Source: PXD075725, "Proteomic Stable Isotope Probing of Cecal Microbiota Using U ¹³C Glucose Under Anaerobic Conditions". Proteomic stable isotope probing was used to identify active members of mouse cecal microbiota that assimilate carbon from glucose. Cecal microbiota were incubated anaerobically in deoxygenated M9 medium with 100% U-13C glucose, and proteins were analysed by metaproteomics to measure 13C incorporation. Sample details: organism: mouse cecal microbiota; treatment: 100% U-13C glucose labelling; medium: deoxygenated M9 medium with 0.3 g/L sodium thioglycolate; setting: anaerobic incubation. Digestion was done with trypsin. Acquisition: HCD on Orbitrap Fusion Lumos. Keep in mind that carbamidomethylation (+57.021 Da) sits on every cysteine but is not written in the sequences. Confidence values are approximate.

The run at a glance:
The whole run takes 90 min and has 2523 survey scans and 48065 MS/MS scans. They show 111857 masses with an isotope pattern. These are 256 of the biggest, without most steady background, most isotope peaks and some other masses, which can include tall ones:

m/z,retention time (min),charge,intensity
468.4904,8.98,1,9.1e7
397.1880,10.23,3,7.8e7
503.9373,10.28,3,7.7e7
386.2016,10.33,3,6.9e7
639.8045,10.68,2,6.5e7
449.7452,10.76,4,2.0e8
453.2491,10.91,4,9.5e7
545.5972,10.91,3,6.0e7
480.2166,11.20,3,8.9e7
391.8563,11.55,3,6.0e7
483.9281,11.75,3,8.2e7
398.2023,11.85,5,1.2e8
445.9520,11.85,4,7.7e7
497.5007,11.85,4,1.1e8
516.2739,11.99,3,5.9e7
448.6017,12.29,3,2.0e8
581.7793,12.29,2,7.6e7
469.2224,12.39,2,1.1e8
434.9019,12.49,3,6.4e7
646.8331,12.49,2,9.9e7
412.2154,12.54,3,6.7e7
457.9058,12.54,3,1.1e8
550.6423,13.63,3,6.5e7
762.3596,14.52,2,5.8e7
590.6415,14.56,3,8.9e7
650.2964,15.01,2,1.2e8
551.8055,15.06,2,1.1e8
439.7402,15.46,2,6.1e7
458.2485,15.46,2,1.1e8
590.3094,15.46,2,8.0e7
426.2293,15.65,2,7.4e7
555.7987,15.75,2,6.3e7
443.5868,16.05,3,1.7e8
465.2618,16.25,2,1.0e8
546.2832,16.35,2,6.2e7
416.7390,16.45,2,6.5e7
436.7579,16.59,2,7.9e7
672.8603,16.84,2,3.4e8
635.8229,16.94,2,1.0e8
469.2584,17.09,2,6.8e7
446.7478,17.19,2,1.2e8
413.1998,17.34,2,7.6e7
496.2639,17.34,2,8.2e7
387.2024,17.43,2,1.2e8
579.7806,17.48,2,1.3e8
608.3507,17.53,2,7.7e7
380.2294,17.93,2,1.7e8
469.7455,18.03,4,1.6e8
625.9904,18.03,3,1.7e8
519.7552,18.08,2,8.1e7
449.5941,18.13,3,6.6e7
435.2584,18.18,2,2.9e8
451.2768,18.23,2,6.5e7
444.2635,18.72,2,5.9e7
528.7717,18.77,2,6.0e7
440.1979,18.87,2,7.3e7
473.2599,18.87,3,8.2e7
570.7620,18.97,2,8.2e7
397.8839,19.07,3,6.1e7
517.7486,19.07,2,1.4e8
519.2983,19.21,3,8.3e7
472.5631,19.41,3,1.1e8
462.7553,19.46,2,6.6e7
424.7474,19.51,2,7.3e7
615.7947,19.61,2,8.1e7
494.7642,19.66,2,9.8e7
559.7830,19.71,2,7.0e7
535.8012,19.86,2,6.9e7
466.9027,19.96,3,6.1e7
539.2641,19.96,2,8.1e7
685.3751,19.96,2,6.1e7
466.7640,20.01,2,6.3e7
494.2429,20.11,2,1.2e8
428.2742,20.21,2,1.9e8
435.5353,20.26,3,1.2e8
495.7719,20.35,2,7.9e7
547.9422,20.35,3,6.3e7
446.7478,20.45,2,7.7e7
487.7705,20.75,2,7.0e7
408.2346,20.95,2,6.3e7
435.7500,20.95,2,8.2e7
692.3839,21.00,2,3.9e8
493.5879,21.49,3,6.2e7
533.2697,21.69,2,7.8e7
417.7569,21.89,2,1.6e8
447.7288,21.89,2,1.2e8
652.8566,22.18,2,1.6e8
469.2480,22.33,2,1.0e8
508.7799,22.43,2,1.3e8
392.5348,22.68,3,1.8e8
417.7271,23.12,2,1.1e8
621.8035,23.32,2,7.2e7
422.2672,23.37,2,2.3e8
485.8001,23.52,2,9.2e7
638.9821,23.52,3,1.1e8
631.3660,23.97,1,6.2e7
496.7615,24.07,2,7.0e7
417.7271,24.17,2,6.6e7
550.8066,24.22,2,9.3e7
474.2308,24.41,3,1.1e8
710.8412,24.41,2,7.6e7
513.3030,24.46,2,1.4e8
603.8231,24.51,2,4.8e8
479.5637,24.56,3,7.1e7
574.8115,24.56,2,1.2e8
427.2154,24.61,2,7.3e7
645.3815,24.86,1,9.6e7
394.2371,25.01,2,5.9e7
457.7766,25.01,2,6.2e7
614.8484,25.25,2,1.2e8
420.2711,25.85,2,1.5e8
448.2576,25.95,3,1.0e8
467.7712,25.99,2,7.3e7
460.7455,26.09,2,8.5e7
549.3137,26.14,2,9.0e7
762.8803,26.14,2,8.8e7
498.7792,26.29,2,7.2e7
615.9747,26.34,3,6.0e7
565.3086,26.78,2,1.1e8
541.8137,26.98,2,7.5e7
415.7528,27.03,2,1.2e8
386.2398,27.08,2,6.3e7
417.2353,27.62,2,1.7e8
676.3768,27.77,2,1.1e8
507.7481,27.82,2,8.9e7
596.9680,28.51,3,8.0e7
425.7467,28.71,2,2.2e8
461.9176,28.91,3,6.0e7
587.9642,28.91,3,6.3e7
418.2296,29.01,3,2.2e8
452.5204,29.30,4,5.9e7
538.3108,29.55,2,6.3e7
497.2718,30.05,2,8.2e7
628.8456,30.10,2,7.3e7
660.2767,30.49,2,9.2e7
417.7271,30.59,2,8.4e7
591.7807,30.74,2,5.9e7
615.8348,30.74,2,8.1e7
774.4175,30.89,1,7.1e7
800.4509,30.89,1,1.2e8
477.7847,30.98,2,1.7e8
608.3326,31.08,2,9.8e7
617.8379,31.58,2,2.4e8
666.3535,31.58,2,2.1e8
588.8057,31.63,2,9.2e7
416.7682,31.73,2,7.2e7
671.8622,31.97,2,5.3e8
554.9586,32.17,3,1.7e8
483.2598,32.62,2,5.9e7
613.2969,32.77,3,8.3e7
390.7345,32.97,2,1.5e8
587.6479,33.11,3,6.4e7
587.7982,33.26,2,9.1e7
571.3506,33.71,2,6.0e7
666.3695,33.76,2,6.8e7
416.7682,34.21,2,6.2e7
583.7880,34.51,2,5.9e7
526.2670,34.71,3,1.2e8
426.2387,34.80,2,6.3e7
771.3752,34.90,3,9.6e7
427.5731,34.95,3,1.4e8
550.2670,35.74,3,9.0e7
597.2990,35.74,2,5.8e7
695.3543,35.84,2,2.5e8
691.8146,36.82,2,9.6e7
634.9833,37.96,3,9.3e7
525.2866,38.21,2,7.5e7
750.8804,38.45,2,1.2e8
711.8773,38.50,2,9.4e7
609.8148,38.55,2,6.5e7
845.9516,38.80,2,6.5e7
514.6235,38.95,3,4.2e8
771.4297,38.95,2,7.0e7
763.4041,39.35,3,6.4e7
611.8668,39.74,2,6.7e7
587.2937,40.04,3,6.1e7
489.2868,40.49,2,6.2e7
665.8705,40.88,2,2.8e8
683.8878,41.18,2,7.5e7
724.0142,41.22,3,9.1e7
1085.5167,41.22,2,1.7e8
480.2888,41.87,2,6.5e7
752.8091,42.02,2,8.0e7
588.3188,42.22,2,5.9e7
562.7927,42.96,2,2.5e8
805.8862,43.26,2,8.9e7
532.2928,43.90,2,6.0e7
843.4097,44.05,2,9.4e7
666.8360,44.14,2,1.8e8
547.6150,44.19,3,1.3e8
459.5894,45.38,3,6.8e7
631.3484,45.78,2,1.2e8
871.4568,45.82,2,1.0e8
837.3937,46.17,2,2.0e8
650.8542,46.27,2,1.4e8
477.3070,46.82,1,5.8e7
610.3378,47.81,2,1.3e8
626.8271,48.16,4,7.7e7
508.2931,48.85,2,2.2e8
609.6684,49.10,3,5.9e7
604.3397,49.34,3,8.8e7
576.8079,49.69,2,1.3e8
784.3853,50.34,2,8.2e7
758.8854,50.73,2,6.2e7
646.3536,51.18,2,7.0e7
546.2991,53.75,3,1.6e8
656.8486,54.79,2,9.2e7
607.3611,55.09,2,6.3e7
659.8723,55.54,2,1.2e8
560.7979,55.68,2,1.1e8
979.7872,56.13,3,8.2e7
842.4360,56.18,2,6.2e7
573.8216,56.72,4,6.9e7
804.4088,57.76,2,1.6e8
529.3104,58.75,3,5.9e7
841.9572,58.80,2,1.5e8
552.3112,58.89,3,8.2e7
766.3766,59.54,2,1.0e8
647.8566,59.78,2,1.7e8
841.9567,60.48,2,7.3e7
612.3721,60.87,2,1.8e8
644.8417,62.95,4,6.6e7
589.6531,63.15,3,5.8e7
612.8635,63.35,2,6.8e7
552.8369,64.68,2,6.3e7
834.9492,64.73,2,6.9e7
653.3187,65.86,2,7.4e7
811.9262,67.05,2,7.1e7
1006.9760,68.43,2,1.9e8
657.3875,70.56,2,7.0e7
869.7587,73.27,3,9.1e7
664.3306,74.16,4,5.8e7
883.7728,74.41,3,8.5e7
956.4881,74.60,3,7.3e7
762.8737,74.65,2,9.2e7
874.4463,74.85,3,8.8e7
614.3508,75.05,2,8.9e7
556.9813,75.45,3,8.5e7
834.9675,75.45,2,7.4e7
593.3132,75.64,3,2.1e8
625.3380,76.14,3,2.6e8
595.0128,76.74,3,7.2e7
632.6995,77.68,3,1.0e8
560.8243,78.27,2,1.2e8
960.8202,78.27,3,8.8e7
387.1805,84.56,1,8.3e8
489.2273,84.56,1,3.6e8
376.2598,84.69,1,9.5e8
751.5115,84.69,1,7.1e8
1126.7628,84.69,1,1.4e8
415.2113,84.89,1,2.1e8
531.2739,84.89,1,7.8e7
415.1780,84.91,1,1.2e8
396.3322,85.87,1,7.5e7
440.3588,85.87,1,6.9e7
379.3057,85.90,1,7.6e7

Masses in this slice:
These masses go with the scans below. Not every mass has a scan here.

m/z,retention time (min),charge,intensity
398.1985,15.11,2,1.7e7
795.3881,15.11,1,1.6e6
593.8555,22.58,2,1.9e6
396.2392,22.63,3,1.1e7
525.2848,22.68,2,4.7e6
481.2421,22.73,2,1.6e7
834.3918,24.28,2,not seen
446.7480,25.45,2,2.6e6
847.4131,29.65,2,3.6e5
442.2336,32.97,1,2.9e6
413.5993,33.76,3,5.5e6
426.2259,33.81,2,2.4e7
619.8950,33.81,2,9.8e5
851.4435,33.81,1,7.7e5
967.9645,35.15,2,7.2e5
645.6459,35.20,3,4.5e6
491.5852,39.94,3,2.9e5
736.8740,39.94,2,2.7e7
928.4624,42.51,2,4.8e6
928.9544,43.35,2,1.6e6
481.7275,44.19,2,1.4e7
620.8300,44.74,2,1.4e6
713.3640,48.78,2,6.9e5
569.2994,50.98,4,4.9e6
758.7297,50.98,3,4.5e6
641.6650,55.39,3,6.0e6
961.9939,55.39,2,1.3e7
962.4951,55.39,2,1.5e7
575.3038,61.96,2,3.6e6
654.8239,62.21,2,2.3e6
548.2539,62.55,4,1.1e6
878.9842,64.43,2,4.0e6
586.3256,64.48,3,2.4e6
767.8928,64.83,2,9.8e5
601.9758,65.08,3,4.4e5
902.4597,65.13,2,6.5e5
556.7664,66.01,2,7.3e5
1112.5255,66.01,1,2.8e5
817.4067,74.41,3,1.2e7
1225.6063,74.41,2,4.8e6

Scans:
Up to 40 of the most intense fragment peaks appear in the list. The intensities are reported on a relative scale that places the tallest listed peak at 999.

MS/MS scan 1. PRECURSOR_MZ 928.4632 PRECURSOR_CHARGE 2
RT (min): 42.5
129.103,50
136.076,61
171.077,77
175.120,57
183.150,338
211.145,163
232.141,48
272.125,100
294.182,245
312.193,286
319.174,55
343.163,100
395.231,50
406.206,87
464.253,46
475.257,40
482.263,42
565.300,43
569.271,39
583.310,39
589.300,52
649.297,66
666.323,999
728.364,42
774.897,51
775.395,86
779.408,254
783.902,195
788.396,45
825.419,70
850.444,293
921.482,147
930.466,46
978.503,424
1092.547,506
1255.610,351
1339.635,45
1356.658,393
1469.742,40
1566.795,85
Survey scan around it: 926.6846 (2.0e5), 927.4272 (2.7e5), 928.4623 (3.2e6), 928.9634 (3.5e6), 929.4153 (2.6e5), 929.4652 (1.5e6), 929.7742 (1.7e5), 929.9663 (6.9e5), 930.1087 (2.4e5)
Proposed peptides:
  TSTPITYNGAALPYSSGR (0.99)
Assignments: 136.076 = imm. Y; 171.077 = b2-H2O; 175.120 = y1; 183.150 = int PI-CO; 211.145 = int PI; 232.141 = y2; 272.125 = b3-H2O; 294.182 = int TPI-H2O; 312.193 = int TPI; 319.174 = y3; 406.206 = y4; 475.257 = int PITY; 482.263 = b5-H2O; 569.271 = y5; 583.310 = b6-H2O; 589.300 = int PITYN; 649.297 = y6-NH3; 666.323 = y6; 774.897 = y15-H2O^2; 775.395 = y15-NH3^2; 779.408 = y7; 783.902 = y15^2; 825.419 = y16-H2O^2; 850.444 = y8; 921.482 = y9; 978.503 = y10; 1092.547 = y11; 1255.610 = y12; 1339.635 = y13-NH3; 1356.658 = y13; 1469.742 = y14; 1566.795 = y15

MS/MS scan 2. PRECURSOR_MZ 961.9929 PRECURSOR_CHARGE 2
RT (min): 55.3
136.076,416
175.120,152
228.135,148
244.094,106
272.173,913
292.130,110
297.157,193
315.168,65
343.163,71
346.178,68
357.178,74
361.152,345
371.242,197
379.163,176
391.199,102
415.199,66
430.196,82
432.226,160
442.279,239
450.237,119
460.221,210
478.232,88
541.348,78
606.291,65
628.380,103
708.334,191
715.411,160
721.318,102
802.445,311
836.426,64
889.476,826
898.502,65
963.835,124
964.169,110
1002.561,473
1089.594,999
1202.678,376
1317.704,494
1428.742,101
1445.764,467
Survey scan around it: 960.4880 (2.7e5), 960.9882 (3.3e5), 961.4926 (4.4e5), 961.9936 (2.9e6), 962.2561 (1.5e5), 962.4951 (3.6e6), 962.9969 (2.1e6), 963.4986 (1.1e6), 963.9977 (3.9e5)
Proposed peptides:
  AGYSVQDLSLSSSSVAVPR (0.99)
Assignments: 136.076 = imm. Y; 175.120 = y1; 228.135 = int VQ; 244.094 = int QD; 272.173 = y2; 292.130 = b3; 297.157 = int SVQ-H2O; 315.168 = int SVQ; 343.163 = int VQD; 357.178 = int QDL; 361.152 = b4-H2O; 371.242 = y3; 379.163 = b4; 430.196 = int SVQD; 442.279 = y4; 450.237 = a5; 460.221 = b5-H2O; 478.232 = b5; 541.348 = y5; 606.291 = b6; 628.380 = y6; 715.411 = y7; 721.318 = b7; 802.445 = y8; 889.476 = y9; 1002.561 = y10; 1089.594 = y11; 1202.678 = y12; 1317.704 = y13; 1428.742 = y14-NH3; 1445.764 = y14

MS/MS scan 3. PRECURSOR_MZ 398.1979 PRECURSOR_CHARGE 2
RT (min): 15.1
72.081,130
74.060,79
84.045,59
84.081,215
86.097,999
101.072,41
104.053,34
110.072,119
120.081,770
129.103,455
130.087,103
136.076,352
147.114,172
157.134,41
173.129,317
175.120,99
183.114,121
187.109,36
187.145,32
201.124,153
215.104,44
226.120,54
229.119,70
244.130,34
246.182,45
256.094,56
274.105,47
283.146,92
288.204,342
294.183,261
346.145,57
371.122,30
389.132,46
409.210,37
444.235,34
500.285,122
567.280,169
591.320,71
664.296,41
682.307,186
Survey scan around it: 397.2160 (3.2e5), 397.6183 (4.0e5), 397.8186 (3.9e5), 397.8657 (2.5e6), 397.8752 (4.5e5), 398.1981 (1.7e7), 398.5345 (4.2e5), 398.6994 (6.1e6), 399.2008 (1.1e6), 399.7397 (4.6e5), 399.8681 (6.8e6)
Proposed peptides:
  LDGTDFK (0.85)
Assignments: 74.060 = imm. T; 84.081 = imm. K-NH3; 86.097 = imm. L/I; 120.081 = imm. F; 129.103 = y1-H2O; 130.087 = y1-NH3; 147.114 = y1; 201.124 = a2; 229.119 = b2; 256.094 = int DGT-H2O; 274.105 = int DGT; 294.183 = y2; 389.132 = int DGTD; 409.210 = y3; 567.280 = y5; 664.296 = y6-H2O; 682.307 = y6

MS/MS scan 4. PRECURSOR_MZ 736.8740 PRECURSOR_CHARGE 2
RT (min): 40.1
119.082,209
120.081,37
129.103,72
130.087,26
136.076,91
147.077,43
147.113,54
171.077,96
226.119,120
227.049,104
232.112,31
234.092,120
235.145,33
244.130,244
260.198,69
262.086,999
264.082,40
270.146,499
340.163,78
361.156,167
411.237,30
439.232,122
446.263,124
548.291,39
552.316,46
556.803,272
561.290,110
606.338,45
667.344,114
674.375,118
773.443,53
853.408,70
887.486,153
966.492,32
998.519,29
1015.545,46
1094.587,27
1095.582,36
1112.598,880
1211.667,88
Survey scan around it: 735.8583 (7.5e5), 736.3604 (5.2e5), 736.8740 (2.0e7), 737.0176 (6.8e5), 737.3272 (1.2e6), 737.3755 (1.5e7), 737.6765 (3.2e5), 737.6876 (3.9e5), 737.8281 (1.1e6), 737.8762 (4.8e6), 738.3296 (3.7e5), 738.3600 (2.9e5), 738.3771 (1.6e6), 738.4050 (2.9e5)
Proposed peptides:
  TCVPQNVIDGELK (0.99)
Assignments: 129.103 = y1-H2O; 130.087 = y1-NH3; 147.113 = y1; 226.119 = int PQ; 234.092 = a2; 260.198 = y2; 262.086 = b2; 340.163 = int PQN; 361.156 = b3; 439.232 = int VPQN; 446.263 = y4; 548.291 = y10-NH3^2; 552.316 = int PQNVI; 556.803 = y10^2; 561.290 = y5; 606.338 = y11^2; 667.344 = int PQNVID; 674.375 = y6; 773.443 = y7; 887.486 = y8; 998.519 = y9-NH3; 1015.545 = y9; 1094.587 = y10-H2O; 1095.582 = y10-NH3; 1112.598 = y10; 1211.667 = y11

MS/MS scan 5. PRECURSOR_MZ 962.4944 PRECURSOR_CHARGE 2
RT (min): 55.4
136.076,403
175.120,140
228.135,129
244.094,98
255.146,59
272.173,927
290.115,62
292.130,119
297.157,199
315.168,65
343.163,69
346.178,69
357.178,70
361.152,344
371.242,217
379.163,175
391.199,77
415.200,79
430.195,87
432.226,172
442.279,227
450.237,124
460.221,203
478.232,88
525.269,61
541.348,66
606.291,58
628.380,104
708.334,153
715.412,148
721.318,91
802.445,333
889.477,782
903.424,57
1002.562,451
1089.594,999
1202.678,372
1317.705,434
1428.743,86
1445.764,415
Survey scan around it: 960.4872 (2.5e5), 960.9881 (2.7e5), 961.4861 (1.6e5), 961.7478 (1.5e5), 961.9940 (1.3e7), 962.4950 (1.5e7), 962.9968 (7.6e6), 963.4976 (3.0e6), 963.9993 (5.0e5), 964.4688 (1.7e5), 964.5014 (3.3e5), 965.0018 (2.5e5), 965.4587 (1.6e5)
Proposed peptides:
  AGYSVQDLSLSSSSVAVPR via the M+1 peak (0.99)
Assignments: 136.076 = imm. Y; 175.120 = y1; 228.135 = int VQ; 244.094 = int QD; 255.146 = y2-NH3; 272.173 = y2; 292.130 = b3; 297.157 = int SVQ-H2O; 315.168 = int SVQ; 343.163 = int VQD; 357.178 = int QDL; 361.152 = b4-H2O; 371.242 = y3; 379.163 = b4; 430.195 = int SVQD; 442.279 = y4; 450.237 = a5; 460.221 = b5-H2O; 478.232 = b5; 541.348 = y5; 606.291 = b6; 628.380 = y6; 715.412 = y7; 721.318 = b7; 802.445 = y8; 889.477 = y9; 903.424 = b9-H2O; 1002.562 = y10; 1089.594 = y11; 1202.678 = y12; 1317.705 = y13; 1428.743 = y14-NH3; 1445.764 = y14

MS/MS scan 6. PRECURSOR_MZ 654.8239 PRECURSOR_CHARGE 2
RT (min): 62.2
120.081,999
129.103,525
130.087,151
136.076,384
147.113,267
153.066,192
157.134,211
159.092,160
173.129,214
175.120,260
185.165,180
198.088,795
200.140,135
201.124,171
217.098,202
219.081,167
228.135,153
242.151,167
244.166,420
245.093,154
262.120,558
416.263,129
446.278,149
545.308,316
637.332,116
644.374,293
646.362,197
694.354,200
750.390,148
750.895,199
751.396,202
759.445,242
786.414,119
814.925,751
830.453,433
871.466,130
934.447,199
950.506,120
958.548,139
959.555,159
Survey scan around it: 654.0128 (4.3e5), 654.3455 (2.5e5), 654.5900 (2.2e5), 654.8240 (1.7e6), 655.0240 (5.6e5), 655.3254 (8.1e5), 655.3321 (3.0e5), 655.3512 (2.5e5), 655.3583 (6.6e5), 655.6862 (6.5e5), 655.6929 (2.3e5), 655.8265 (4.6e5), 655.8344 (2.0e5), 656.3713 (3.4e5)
Proposed peptides:
  FNINNMEWIK (0.75)
Assignments: 120.081 = imm. F; 129.103 = y1-H2O; 130.087 = y1-NH3; 147.113 = y1; 159.092 = imm. W; 245.093 = b2-NH3; 262.120 = b2; 446.278 = y3; 934.447 = y7

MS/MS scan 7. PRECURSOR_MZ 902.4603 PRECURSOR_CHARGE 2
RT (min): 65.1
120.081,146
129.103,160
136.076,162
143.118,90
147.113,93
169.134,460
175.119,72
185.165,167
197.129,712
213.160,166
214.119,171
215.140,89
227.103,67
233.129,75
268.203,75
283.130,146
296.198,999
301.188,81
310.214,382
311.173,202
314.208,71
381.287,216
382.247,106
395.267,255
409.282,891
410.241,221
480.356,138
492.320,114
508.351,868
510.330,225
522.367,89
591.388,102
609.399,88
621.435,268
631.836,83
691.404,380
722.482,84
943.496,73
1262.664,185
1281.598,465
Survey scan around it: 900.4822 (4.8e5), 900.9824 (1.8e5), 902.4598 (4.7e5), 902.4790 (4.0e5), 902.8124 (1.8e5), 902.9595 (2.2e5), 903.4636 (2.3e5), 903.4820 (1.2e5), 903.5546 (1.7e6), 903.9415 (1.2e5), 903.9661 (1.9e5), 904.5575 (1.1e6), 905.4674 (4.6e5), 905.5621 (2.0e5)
Proposed peptides:
  VNPVIPEVMNQICYK (0.90)
Assignments: 129.103 = y1-H2O; 136.076 = imm. Y; 147.113 = y1; 214.119 = b2; 311.173 = b3; 382.247 = a4; 410.241 = b4; 1281.598 = y10

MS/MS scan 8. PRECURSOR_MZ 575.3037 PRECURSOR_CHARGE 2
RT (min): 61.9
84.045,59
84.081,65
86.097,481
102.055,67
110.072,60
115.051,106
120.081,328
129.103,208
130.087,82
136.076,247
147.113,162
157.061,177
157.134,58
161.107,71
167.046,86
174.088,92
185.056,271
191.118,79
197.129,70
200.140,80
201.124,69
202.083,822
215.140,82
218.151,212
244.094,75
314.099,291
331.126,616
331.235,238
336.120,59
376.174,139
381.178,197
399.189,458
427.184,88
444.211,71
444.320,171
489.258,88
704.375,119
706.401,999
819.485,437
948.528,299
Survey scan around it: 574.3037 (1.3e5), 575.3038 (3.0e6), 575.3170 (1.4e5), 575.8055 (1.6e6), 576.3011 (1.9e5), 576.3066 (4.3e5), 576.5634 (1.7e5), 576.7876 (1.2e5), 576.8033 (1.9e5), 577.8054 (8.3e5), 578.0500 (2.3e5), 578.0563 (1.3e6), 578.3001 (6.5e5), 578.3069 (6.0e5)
Proposed peptides:
  SNEIMMLLAK (0.99)
Assignments: 84.045 = imm. E-H2O; 84.081 = imm. K-NH3; 86.097 = imm. L/I; 102.055 = imm. E; 129.103 = y1-H2O; 130.087 = y1-NH3; 147.113 = y1; 174.088 = a2; 185.056 = b2-NH3; 200.140 = y2-H2O; 201.124 = y2-NH3; 202.083 = b2; 218.151 = y2; 244.094 = int NE; 314.099 = b3-NH3; 331.126 = b3; 331.235 = y3; 376.174 = int IMM; 427.184 = b4-NH3; 444.211 = b4; 444.320 = y4; 489.258 = int IMML; 706.401 = y6; 819.485 = y7; 948.528 = y8

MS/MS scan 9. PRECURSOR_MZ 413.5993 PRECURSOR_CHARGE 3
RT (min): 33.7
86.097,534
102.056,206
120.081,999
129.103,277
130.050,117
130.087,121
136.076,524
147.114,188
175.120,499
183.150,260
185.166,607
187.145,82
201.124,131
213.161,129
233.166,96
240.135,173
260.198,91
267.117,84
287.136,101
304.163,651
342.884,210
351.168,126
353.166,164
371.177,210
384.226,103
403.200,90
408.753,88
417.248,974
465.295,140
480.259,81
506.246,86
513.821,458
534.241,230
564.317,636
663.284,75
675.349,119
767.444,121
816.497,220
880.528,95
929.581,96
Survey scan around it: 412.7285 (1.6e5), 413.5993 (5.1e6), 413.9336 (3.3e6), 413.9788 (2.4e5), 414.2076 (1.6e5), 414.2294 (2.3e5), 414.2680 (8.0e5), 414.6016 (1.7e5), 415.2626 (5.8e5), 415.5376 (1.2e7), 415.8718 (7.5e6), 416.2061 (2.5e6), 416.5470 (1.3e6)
Proposed peptides:
  LVPLSDRVVLK (0.99)
Assignments: 86.097 = imm. L/I; 129.103 = y1-H2O; 130.087 = y1-NH3; 147.114 = y1; 185.166 = a2; 213.161 = b2; 260.198 = y2; 342.884 = y9^3; 408.753 = y7^2; 465.295 = y8^2; 513.821 = y9^2; 816.497 = y7; 880.528 = b8; 929.581 = y8

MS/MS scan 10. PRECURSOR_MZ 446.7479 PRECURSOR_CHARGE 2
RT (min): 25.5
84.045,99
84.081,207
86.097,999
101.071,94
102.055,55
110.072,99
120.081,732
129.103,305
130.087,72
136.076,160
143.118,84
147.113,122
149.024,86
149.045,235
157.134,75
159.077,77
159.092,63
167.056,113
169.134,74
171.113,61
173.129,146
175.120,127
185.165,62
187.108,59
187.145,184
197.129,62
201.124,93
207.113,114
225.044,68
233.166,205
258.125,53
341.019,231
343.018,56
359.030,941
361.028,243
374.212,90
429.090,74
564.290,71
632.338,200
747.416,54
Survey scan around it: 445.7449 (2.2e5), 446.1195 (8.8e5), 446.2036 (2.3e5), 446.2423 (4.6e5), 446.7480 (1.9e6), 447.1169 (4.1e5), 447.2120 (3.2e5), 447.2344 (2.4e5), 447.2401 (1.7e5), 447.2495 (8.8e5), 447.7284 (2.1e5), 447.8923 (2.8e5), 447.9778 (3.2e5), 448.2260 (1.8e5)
Proposed peptides:
  FIDTAGLR (0.35)
Assignments: 86.097 = imm. L/I; 120.081 = imm. F; 175.120 = y1; 233.166 = a2; 632.338 = y6

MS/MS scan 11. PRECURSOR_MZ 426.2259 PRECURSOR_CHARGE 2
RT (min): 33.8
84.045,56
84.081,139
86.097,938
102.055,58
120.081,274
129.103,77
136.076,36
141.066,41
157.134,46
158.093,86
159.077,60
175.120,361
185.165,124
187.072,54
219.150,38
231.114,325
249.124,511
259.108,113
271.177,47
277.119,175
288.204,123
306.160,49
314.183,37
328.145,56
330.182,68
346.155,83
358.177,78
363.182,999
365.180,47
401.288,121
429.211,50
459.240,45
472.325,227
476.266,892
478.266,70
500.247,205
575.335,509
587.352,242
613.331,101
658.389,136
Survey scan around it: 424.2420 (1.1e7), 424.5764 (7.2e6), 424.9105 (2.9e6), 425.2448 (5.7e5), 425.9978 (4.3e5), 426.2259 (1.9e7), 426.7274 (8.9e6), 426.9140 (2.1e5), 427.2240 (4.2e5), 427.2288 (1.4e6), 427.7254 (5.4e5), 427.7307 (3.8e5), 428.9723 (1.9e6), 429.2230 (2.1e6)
Proposed peptides:
  EFVIGMR (0.90)
Assignments: 84.045 = imm. E-H2O; 86.097 = imm. L/I; 102.055 = a1; 120.081 = imm. F; 158.093 = y1-NH3; 175.120 = y1; 249.124 = a2; 259.108 = b2-H2O; 277.119 = b2; 306.160 = y2; 346.155 = y3-NH3; 358.177 = b3-H2O; 363.182 = y3; 459.240 = y4-NH3; 476.266 = y4; 575.335 = y5

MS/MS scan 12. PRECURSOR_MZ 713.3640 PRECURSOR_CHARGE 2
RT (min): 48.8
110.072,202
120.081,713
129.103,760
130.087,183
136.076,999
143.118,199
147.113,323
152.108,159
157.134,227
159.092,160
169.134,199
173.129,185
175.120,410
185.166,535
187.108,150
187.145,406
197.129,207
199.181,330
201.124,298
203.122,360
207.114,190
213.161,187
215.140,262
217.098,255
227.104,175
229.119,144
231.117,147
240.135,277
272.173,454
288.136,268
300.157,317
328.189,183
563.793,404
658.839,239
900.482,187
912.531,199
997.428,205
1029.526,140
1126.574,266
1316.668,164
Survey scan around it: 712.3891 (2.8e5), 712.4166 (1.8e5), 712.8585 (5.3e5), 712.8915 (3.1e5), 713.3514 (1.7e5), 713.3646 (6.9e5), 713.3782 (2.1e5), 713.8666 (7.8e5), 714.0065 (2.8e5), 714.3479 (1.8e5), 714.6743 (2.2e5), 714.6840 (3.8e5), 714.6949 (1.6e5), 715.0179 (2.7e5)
Proposed peptides:
  ADLPEDEALSLPR (0.90)
Assignments: 175.120 = y1; 272.173 = y2; 300.157 = b3; 563.793 = y10^2; 900.482 = y8; 1029.526 = y9; 1126.574 = y10

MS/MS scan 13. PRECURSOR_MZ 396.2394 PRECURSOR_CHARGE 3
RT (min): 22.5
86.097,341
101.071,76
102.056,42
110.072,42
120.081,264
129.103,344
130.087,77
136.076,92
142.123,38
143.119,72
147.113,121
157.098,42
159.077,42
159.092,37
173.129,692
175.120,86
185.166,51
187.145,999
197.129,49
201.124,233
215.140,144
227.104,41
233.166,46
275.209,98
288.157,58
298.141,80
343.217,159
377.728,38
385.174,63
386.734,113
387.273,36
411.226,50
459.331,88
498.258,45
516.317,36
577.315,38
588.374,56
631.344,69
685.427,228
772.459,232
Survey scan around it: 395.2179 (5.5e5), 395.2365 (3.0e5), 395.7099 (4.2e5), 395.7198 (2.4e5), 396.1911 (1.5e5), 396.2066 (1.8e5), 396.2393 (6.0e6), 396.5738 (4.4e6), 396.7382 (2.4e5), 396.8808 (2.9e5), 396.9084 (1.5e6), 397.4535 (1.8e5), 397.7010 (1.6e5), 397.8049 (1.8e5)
Proposed peptides:
  TLSLSPEAIKK (0.99)
Assignments: 86.097 = imm. L/I; 102.056 = imm. E; 129.103 = y1-H2O; 130.087 = y1-NH3; 147.113 = y1; 173.129 = int LS-CO; 187.145 = a2; 197.129 = b2-H2O; 201.124 = int LS; 215.140 = b2; 227.104 = int PE; 275.209 = y2; 288.157 = int SLS; 298.141 = int PEA; 343.217 = y6^2; 377.728 = y7-H2O^2; 385.174 = int SPEA; 386.734 = y7^2; 411.226 = int PEAI; 459.331 = y4; 588.374 = y5; 685.427 = y6; 772.459 = y7

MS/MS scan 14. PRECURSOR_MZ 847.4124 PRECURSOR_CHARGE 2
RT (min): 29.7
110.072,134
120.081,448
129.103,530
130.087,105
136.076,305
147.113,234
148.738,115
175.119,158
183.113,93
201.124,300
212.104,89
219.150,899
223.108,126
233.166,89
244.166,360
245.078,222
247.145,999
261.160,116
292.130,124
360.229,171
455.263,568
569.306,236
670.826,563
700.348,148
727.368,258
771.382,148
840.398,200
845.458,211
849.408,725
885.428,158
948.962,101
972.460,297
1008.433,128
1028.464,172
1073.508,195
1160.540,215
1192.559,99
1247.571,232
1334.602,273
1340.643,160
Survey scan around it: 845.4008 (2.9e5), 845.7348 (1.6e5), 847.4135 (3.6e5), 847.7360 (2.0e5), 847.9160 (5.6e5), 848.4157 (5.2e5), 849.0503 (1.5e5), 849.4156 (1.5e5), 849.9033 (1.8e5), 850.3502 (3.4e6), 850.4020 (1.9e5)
Proposed peptides:
  VFLSSSTSNAMNPNPK (0.99)
Assignments: 120.081 = imm. F; 129.103 = y1-H2O; 130.087 = y1-NH3; 147.113 = y1; 183.113 = int LS-H2O; 201.124 = int LS; 212.104 = int NP; 219.150 = a2; 233.166 = int FL-CO; 244.166 = y2; 247.145 = b2; 261.160 = int FL; 360.229 = b3; 455.263 = y4; 569.306 = y5; 700.348 = y6; 771.382 = y7; 885.428 = y8; 972.460 = y9; 1073.508 = y10; 1160.540 = y11; 1247.571 = y12; 1334.602 = y13

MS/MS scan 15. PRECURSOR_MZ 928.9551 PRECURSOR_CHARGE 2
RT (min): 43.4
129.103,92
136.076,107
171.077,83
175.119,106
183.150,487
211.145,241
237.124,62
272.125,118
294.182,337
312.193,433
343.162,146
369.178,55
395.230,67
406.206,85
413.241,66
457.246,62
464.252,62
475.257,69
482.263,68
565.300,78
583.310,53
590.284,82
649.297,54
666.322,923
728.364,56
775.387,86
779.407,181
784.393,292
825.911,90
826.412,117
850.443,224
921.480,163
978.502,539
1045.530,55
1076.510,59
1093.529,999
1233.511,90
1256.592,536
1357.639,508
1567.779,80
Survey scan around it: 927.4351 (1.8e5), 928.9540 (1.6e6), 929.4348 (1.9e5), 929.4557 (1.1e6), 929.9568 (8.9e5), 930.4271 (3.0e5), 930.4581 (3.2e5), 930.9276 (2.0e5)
Relative to scan 1, this peptide measures about 0.98 Da heavier. Recurring here: that scan's y1, y4, y6, y7, y8, y9 and y10. Moved by the same mass, divided by the ion's charge: that scan's y11 to 1093.529, y12 to 1256.592, y13 to 1357.639, y15 to 1567.779, y15^2 to 784.393.
Proposed peptides:
  TSTPITYN[Deamidated]GAALPYSSGR (0.99)
Assignments: 136.076 = imm. Y; 171.077 = b2-H2O; 175.119 = y1; 183.150 = int PI-CO; 211.145 = int PI; 272.125 = b3-H2O; 294.182 = int TPI-H2O; 312.193 = int TPI; 369.178 = b4-H2O; 406.206 = y4; 413.241 = int TPIT; 475.257 = int PITY; 482.263 = b5-H2O; 583.310 = b6-H2O; 590.284 = int PITYN[Deamidated]; 649.297 = y6-NH3; 666.322 = y6; 775.387 = y15-H2O^2; 779.407 = y7; 784.393 = y15^2; 825.911 = y16-H2O^2; 826.412 = y16-H2O^2 isotope; 850.443 = y8; 921.480 = y9; 978.502 = y10; 1076.510 = y11-NH3; 1093.529 = y11; 1256.592 = y12; 1357.639 = y13; 1567.779 = y15

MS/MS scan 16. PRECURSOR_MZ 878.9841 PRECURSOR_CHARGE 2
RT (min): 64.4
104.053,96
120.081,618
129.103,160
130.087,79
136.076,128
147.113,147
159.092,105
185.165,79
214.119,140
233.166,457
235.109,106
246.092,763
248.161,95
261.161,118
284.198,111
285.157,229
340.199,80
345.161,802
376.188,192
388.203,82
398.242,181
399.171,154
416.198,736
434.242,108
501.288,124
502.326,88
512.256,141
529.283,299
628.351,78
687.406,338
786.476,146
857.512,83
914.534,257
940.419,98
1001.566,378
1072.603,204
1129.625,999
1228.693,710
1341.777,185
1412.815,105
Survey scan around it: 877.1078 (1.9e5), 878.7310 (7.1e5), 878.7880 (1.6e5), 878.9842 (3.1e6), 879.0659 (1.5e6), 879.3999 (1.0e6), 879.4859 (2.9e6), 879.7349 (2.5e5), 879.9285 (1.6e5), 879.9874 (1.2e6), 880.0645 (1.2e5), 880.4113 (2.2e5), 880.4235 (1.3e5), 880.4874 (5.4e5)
Proposed peptides:
  MNVAIVGASGAVGQELLK (0.99)
Assignments: 104.053 = imm. M; 129.103 = y1-H2O; 130.087 = y1-NH3; 147.113 = y1; 214.119 = int NV; 246.092 = b2; 284.198 = int VAI; 285.157 = int NVA; 345.161 = b3; 388.203 = a4; 398.242 = int NVAI; 399.171 = b4-NH3; 416.198 = b4; 501.288 = y10^2; 502.326 = y4; 512.256 = b5-NH3; 529.283 = b5; 628.351 = b6; 687.406 = y6; 786.476 = y7; 857.512 = y8; 914.534 = y9; 1001.566 = y10; 1072.603 = y11; 1129.625 = y12; 1228.693 = y13; 1341.777 = y14; 1412.815 = y15

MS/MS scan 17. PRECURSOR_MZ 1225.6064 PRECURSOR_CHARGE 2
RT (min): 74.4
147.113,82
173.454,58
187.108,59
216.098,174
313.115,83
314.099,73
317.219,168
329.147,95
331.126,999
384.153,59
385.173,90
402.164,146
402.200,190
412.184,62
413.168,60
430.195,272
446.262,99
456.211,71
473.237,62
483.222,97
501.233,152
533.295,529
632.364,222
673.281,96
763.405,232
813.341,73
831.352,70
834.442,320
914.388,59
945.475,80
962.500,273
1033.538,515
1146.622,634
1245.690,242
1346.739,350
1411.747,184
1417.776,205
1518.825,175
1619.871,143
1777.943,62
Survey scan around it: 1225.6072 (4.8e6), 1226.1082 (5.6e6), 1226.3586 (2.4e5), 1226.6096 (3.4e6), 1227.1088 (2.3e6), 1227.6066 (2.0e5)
Proposed peptides:
  TNDVAGDGTTTATVLAQAMVSEGIK (0.99)
Assignments: 147.113 = y1; 187.108 = int VS; 216.098 = b2; 313.115 = b3-H2O; 314.099 = b3-NH3; 317.219 = y3; 329.147 = int NDV; 331.126 = b3; 402.200 = a4; 412.184 = b4-H2O; 413.168 = b4-NH3; 430.195 = b4; 446.262 = y4; 473.237 = a5; 483.222 = b5-H2O; 501.233 = b5; 533.295 = y5; 632.364 = y6; 673.281 = b7; 763.405 = y7; 813.341 = b9-H2O; 831.352 = b9; 834.442 = y8; 914.388 = b10-H2O; 945.475 = y9-NH3; 962.500 = y9; 1033.538 = y10; 1146.622 = y11; 1245.690 = y12; 1346.739 = y13; 1417.776 = y14; 1518.825 = y15; 1619.871 = y16; 1777.943 = y18

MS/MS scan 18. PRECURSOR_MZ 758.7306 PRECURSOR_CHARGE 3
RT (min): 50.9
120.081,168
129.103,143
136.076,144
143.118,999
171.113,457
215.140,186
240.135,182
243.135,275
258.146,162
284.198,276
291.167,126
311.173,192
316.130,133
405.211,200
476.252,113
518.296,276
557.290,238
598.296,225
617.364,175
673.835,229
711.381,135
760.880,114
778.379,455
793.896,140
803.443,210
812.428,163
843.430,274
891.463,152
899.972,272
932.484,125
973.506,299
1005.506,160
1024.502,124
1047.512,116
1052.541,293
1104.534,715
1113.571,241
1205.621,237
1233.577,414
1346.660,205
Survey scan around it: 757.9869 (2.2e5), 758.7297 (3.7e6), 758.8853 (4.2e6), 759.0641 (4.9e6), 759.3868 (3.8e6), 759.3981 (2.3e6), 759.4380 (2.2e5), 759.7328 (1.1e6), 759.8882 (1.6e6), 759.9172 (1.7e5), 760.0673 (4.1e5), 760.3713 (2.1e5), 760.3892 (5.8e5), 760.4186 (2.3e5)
Proposed peptides:
  GISAFIVEKDTPGFTIGQHEK (0.99)
Assignments: 120.081 = imm. F; 129.103 = y1-H2O; 143.118 = a2; 171.113 = b2; 215.140 = int TI; 240.135 = b3-H2O; 258.146 = b3; 311.173 = b4-H2O; 476.252 = b5; 557.290 = y10^2; 598.296 = y5; 711.381 = y6; 793.896 = y14^2; 812.428 = y7; 843.430 = y15^2; 891.463 = y16-NH3^2; 899.972 = y16^2; 973.506 = y17^2; 1052.541 = y19^2; 1113.571 = y10

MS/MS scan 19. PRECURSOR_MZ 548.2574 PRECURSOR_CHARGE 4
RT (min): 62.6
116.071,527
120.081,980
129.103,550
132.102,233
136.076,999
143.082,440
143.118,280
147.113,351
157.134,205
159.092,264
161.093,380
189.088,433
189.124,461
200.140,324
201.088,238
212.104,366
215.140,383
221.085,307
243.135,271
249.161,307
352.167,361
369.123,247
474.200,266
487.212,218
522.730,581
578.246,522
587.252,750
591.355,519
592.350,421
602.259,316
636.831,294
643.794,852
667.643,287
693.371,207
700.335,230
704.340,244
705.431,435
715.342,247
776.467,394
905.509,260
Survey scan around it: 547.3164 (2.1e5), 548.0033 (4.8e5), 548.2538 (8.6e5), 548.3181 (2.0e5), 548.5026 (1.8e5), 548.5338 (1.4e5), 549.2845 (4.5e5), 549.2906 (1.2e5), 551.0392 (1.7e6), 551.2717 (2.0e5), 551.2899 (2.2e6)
Proposed peptides:
  STPNFDQLLEAGCHFGHMK via the M+1 peak (0.85)
Assignments: 120.081 = imm. F; 129.103 = y1-H2O; 147.113 = y1; 161.093 = a2; 189.088 = b2; 474.200 = int PNFD; 487.212 = y8^2; 522.730 = y9^2; 578.246 = y10-H2O^2; 587.252 = y10^2; 602.259 = int PNFDQ; 643.794 = y11^2; 667.643 = y17^3; 700.335 = y12^2; 715.342 = int PNFDQL

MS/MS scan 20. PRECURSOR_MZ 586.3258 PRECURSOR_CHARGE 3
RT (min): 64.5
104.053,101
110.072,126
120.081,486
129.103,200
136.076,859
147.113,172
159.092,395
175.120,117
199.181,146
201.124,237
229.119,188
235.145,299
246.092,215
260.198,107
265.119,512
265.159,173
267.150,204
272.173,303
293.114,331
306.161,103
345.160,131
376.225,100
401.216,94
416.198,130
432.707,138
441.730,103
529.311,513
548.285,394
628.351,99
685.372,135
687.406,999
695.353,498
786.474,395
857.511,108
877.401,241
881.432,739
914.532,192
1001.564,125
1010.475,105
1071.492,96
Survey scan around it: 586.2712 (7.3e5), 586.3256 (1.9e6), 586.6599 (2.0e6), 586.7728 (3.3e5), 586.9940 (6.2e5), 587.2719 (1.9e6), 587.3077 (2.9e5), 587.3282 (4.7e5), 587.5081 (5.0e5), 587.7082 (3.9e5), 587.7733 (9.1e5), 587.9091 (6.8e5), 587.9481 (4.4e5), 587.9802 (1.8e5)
The same neutral mass as scan 16, in a different charge state and at about the same time. Shared peaks include that scan's b4, b6, y1, y6, y7, y8, y9 and y10.
Proposed peptides:
  MNVAIVGASGAVGQELLK (0.99)
Assignments: 104.053 = imm. M; 129.103 = y1-H2O; 147.113 = y1; 246.092 = b2; 260.198 = y2; 345.160 = b3; 416.198 = b4; 628.351 = b6; 685.372 = b7; 687.406 = y6; 786.474 = y7; 857.511 = y8; 914.532 = y9; 1001.564 = y10
Probably mixed in: YEWFFEPR (2+), giving 175.120 = y1; 272.173 = y2; 293.114 = b2; 401.216 = y3; 548.285 = y4; 695.353 = y5; 881.432 = y6; 1010.475 = y7

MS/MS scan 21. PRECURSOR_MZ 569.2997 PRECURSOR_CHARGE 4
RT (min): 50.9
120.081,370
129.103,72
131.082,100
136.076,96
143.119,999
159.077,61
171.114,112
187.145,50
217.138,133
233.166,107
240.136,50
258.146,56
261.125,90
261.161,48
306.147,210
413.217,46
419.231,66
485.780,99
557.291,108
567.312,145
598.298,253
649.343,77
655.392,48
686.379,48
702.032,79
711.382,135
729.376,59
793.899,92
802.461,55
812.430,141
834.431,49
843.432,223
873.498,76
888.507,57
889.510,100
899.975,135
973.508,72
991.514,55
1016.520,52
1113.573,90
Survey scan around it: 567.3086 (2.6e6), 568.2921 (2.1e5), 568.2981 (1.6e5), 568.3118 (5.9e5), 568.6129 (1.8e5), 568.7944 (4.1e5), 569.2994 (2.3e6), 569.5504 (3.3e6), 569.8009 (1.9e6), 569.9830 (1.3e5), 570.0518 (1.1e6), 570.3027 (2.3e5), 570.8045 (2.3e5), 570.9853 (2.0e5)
Same neutral mass as scan 18, at another charge and at about the same time. Shared peaks include scan 18's y6, y7, y10, y10^2, y14^2, y15^2, y16^2 and y17^2.
Proposed peptides:
  GISAFIVEKDTPGFTIGQHEK (0.99)
Assignments: 120.081 = imm. F; 129.103 = y1-H2O; 131.082 = int SA-CO; 143.119 = a2; 159.077 = int SA; 171.114 = b2; 233.166 = int FI-CO; 240.136 = b3-H2O; 258.146 = b3; 261.161 = int FI; 306.147 = int SAF; 413.217 = y3; 419.231 = int ISAF; 557.291 = y10^2; 598.298 = y5; 649.343 = y17^3; 702.032 = y19^3; 711.382 = y6; 729.376 = y13^2; 793.899 = y14^2; 812.430 = y7; 834.431 = y15-H2O^2; 843.432 = y15^2; 899.975 = y16^2; 973.508 = y17^2; 991.514 = b19-NH3^2; 1016.520 = y9; 1113.573 = y10

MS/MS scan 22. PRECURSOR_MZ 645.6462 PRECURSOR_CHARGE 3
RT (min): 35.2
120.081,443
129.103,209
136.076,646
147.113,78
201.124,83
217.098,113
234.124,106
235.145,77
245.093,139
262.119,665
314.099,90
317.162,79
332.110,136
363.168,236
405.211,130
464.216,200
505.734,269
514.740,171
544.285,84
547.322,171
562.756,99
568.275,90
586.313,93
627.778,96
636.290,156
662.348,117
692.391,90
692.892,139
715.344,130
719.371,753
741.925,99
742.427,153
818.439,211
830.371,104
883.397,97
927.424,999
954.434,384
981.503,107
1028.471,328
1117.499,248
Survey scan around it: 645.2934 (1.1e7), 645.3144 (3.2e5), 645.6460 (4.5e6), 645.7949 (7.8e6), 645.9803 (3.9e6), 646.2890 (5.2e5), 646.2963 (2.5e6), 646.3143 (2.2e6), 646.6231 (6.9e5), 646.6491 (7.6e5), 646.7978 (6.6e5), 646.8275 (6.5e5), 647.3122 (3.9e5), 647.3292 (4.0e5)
Proposed peptides:
  FRGEETYAYVGDGTTLR (0.90)
Assignments: 120.081 = imm. F; 136.076 = imm. Y; 547.322 = y5; 662.348 = y6; 719.371 = y7; 818.439 = y8; 883.397 = b7; 954.434 = b8; 981.503 = y9; 1117.499 = b9

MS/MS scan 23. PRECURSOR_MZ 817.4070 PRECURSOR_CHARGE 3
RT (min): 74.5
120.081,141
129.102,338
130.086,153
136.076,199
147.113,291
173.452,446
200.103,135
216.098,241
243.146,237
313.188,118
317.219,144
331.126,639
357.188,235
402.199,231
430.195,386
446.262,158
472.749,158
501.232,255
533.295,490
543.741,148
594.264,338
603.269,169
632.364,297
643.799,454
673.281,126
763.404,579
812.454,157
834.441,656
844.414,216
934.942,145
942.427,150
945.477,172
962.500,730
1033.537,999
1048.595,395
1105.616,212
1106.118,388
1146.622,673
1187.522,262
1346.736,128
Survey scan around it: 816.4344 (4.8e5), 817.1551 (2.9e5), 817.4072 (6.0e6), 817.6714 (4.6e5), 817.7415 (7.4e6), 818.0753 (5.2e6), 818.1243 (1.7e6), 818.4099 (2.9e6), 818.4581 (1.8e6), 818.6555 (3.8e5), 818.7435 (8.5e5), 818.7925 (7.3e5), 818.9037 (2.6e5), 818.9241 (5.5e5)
The same neutral mass as scan 17, at another charge and at about the same time. Recurring here: scan 17's y5, y6, y7, y8, y9, y10, y11 and y13.
Proposed peptides:
  TNDVAGDGTTTATVLAQAMVSEGIK (0.99)
Assignments: 129.102 = y1-H2O; 130.086 = y1-NH3; 147.113 = y1; 200.103 = int AQ; 216.098 = b2; 313.188 = int LAQ; 317.219 = y3; 331.126 = b3; 402.199 = a4; 430.195 = b4; 446.262 = y4; 472.749 = y9-H2O^2; 501.232 = b5; 533.295 = y5; 632.364 = y6; 673.281 = b7; 763.404 = y7; 834.441 = y8; 945.477 = y9-NH3; 962.500 = y9; 1033.537 = y10; 1146.622 = y11; 1187.522 = b13-H2O; 1346.736 = y13

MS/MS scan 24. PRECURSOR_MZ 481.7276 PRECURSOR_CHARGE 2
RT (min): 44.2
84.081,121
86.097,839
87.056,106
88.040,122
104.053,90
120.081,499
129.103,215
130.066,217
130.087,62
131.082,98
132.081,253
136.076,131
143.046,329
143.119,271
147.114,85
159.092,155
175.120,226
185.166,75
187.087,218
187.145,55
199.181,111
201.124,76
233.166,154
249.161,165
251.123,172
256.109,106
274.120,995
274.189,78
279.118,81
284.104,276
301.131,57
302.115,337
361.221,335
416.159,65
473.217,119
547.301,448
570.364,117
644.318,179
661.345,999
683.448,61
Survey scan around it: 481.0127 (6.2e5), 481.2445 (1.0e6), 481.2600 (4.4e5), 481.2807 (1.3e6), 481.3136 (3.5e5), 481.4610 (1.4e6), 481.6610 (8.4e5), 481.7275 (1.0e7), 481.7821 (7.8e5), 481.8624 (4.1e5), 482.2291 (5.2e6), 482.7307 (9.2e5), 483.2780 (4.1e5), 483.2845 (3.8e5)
Proposed peptides:
  DWNWSVR (0.85)
Assignments: 87.056 = imm. N; 88.040 = a1; 159.092 = imm. W; 175.120 = y1; 274.120 = a2; 274.189 = y2; 284.104 = b2-H2O; 301.131 = int WN; 302.115 = b2; 361.221 = y3; 416.159 = b3; 473.217 = p-NH3^2; 547.301 = y4; 644.318 = y5-NH3; 661.345 = y5

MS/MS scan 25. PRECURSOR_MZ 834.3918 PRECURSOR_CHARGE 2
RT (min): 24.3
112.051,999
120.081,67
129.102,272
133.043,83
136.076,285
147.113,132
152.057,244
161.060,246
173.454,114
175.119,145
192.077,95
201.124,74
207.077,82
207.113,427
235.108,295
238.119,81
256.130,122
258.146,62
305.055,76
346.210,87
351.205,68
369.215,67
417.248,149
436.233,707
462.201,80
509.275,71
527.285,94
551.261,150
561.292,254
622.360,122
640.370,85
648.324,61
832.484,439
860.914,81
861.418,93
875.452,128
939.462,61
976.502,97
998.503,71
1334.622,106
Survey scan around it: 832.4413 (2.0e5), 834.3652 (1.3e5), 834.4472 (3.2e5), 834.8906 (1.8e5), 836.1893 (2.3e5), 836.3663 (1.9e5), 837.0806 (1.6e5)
Proposed peptides:
  AYVDDQTSEEIAAQK (0.99)
Assignments: 129.102 = y1-H2O; 136.076 = imm. Y; 147.113 = y1; 207.113 = a2; 235.108 = b2; 258.146 = y2-NH3; 346.210 = y3; 417.248 = y4; 875.452 = y8; 976.502 = y9; 1334.622 = y12

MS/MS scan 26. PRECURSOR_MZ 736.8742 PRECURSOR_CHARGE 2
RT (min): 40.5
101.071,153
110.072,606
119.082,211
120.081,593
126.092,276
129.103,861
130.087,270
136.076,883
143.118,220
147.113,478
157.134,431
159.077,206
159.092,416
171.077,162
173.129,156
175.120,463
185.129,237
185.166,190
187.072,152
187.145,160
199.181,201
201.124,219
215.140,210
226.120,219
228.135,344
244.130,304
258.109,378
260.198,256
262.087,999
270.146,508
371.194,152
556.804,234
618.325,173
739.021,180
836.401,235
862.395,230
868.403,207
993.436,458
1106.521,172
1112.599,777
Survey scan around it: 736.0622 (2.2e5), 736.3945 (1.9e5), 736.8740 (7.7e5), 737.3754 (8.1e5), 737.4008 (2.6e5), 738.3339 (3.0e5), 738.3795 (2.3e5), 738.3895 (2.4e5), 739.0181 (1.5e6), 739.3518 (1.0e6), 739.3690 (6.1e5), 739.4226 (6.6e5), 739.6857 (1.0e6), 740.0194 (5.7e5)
Same precursor as scan 4 and at about the same time. Shared peaks include that scan's b2, y1, y2, y10 and y10^2.
Proposed peptides:
  TCVPQNVIDGELK (0.90)
Assignments: 101.071 = imm. Q; 129.103 = y1-H2O; 130.087 = y1-NH3; 147.113 = y1; 260.198 = y2; 262.087 = b2; 556.804 = y10^2; 1112.599 = y10

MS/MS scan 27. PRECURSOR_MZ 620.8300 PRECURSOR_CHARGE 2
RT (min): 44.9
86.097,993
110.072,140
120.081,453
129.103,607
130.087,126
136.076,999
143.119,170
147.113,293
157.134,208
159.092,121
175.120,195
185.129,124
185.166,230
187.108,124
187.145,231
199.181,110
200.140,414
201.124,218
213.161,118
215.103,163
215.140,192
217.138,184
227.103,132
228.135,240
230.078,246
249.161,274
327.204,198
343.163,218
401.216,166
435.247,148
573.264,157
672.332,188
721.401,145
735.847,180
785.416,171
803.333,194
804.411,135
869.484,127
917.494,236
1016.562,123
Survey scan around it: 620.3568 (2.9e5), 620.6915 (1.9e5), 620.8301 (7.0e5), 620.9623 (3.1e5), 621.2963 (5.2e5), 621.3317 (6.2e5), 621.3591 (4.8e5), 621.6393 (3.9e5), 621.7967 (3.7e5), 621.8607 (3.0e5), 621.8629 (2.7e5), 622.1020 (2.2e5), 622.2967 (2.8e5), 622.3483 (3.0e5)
Proposed peptides:
  DNILLVGDPER (0.99)
Assignments: 86.097 = imm. L/I; 175.120 = y1; 230.078 = b2; 343.163 = b3; 401.216 = y3; 573.264 = y5; 672.332 = y6; 785.416 = y7

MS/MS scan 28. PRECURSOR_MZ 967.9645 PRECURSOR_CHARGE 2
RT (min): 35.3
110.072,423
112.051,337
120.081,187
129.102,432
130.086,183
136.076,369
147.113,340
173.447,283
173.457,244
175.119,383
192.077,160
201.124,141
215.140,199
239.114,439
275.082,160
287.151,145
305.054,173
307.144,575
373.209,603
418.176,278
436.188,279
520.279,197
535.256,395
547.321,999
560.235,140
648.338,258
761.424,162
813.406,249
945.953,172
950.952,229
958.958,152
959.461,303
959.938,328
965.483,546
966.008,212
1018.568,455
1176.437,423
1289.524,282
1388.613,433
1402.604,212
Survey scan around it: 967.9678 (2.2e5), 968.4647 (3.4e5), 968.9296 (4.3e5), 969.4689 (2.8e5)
Proposed peptides:
  FRGEETYAYVGDGTTLR (0.60)
Assignments: 120.081 = imm. F; 136.076 = imm. Y; 175.119 = y1; 287.151 = b2-NH3; 373.209 = int GTTL; 547.321 = y5; 958.958 = p-H2O^2; 959.461 = p-NH3^2; 1388.613 = b12

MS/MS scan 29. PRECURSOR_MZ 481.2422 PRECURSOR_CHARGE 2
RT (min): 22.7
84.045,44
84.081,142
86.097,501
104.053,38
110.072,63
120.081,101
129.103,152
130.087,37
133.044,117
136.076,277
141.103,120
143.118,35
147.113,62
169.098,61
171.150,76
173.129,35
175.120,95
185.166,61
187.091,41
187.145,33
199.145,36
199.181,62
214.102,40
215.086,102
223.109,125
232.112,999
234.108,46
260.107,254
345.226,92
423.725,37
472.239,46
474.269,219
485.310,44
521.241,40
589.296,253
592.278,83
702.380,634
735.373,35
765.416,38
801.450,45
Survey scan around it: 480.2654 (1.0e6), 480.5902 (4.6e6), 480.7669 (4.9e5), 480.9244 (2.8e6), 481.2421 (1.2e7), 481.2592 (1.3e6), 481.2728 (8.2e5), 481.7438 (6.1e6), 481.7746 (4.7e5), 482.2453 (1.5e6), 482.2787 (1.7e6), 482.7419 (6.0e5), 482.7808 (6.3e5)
Proposed peptides:
  CVLDEGIR (0.98)
Assignments: 84.045 = imm. E-H2O; 86.097 = imm. L/I; 133.044 = a1; 175.120 = y1; 232.112 = a2; 260.107 = b2; 345.226 = y3; 472.239 = p-H2O^2; 474.269 = y4; 589.296 = y5; 702.380 = y6; 801.450 = y7

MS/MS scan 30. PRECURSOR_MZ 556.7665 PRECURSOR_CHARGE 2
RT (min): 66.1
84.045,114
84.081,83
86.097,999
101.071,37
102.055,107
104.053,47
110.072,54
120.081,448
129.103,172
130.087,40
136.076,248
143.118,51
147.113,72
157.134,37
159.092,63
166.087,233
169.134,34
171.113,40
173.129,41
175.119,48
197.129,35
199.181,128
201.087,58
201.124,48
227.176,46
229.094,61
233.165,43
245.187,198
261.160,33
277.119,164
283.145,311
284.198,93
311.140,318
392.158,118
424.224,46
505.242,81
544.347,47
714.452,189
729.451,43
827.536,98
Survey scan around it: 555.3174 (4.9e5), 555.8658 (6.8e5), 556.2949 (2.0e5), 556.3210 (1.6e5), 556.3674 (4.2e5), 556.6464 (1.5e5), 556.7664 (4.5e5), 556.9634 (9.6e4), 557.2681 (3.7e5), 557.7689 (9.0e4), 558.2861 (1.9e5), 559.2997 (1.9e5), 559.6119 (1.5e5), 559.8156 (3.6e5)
Proposed peptides:
  NNYLIAEEF (0.95)
Assignments: 84.045 = imm. E-H2O; 86.097 = imm. L/I; 102.055 = imm. E; 120.081 = imm. F; 136.076 = imm. Y; 166.087 = y1; 199.181 = int LI-CO; 201.087 = int AE; 227.176 = int LI; 229.094 = b2; 277.119 = y2-H2O; 392.158 = b3; 505.242 = b4

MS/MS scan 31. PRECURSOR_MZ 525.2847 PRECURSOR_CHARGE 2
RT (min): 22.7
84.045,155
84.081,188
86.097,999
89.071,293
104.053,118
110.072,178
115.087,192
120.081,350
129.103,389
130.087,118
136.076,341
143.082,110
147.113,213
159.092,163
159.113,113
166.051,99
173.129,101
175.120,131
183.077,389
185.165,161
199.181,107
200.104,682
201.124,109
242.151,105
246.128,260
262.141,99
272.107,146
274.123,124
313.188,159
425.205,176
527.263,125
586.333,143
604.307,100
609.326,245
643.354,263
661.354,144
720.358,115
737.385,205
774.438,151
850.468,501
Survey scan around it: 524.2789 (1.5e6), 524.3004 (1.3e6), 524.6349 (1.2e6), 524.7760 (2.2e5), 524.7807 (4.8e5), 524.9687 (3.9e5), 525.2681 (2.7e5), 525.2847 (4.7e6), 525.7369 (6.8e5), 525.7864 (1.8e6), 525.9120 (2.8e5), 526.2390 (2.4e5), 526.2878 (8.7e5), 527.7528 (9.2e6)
Proposed peptides:
  AQLQALYDK (0.99)
Assignments: 84.045 = imm. Q-NH3; 84.081 = imm. K-NH3; 86.097 = imm. L/I; 129.103 = y1-H2O; 130.087 = y1-NH3; 136.076 = imm. Y; 147.113 = y1; 183.077 = b2-NH3; 200.104 = b2; 242.151 = int QL; 262.141 = y2; 313.188 = b3; 425.205 = y3; 609.326 = y5; 720.358 = y6-NH3; 737.385 = y6; 850.468 = y7

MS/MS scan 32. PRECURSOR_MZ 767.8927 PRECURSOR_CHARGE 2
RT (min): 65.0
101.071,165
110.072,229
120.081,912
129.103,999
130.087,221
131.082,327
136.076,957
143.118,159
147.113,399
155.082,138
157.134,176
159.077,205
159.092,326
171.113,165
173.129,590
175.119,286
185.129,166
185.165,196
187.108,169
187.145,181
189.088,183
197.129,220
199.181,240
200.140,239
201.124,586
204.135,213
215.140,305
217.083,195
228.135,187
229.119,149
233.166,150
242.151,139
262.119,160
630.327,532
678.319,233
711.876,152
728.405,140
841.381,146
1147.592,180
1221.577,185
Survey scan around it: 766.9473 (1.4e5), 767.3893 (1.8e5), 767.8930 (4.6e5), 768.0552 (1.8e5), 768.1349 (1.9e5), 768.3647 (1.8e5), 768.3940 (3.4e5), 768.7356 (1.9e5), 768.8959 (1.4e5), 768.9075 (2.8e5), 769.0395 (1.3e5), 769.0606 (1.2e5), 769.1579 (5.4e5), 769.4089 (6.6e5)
Proposed peptides:
  SLIGEEYLPAWEK (0.90)
Assignments: 129.103 = y1-H2O; 130.087 = y1-NH3; 136.076 = imm. Y; 147.113 = y1; 159.092 = imm. W; 173.129 = a2; 201.124 = b2; 630.327 = y5; 1221.577 = y10

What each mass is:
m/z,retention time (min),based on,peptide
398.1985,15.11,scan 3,LDGTDFK
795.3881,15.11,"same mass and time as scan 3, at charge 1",LDGTDFK
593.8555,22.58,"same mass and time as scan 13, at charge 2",TLSLSPEAIKK
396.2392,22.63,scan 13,TLSLSPEAIKK
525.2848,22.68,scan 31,AQLQALYDK
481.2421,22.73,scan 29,CVLDEGIR
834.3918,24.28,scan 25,AYVDDQTSEEIAAQK
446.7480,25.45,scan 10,FIDTAGLR (only a guess)
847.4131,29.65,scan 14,VFLSSSTSNAMNPNPK
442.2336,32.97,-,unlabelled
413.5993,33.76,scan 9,LVPLSDRVVLK
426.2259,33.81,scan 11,EFVIGMR
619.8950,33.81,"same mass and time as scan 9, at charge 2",LVPLSDRVVLK
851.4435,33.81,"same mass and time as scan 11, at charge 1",EFVIGMR
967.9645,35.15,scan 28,FRGEETYAYVGDGTTLR (uncertain)
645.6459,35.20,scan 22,FRGEETYAYVGDGTTLR
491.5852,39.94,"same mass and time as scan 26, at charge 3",TCVPQNVIDGELK
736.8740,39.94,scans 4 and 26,TCVPQNVIDGELK
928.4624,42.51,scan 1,TSTPITYNGAALPYSSGR
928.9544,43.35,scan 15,TSTPITYN[Deamidated]GAALPYSSGR
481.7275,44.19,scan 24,DWNWSVR
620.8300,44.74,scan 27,DNILLVGDPER
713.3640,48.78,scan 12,ADLPEDEALSLPR
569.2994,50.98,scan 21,GISAFIVEKDTPGFTIGQHEK
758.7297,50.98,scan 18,GISAFIVEKDTPGFTIGQHEK
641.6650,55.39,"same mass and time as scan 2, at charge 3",AGYSVQDLSLSSSSVAVPR
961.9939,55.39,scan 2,AGYSVQDLSLSSSSVAVPR
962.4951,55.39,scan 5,AGYSVQDLSLSSSSVAVPR via the M+1 peak
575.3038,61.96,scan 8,SNEIMMLLAK
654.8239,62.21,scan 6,FNINNMEWIK (uncertain)
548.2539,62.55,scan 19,STPNFDQLLEAGCHFGHMK via the M+1 peak
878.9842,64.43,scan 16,MNVAIVGASGAVGQELLK
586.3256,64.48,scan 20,MNVAIVGASGAVGQELLK
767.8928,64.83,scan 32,SLIGEEYLPAWEK
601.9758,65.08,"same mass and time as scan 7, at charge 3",VNPVIPEVMNQICYK
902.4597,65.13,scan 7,VNPVIPEVMNQICYK
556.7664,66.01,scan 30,NNYLIAEEF
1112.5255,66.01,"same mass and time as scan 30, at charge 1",NNYLIAEEF
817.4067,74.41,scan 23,TNDVAGDGTTTATVLAQAMVSEGIK
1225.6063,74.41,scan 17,TNDVAGDGTTTATVLAQAMVSEGIK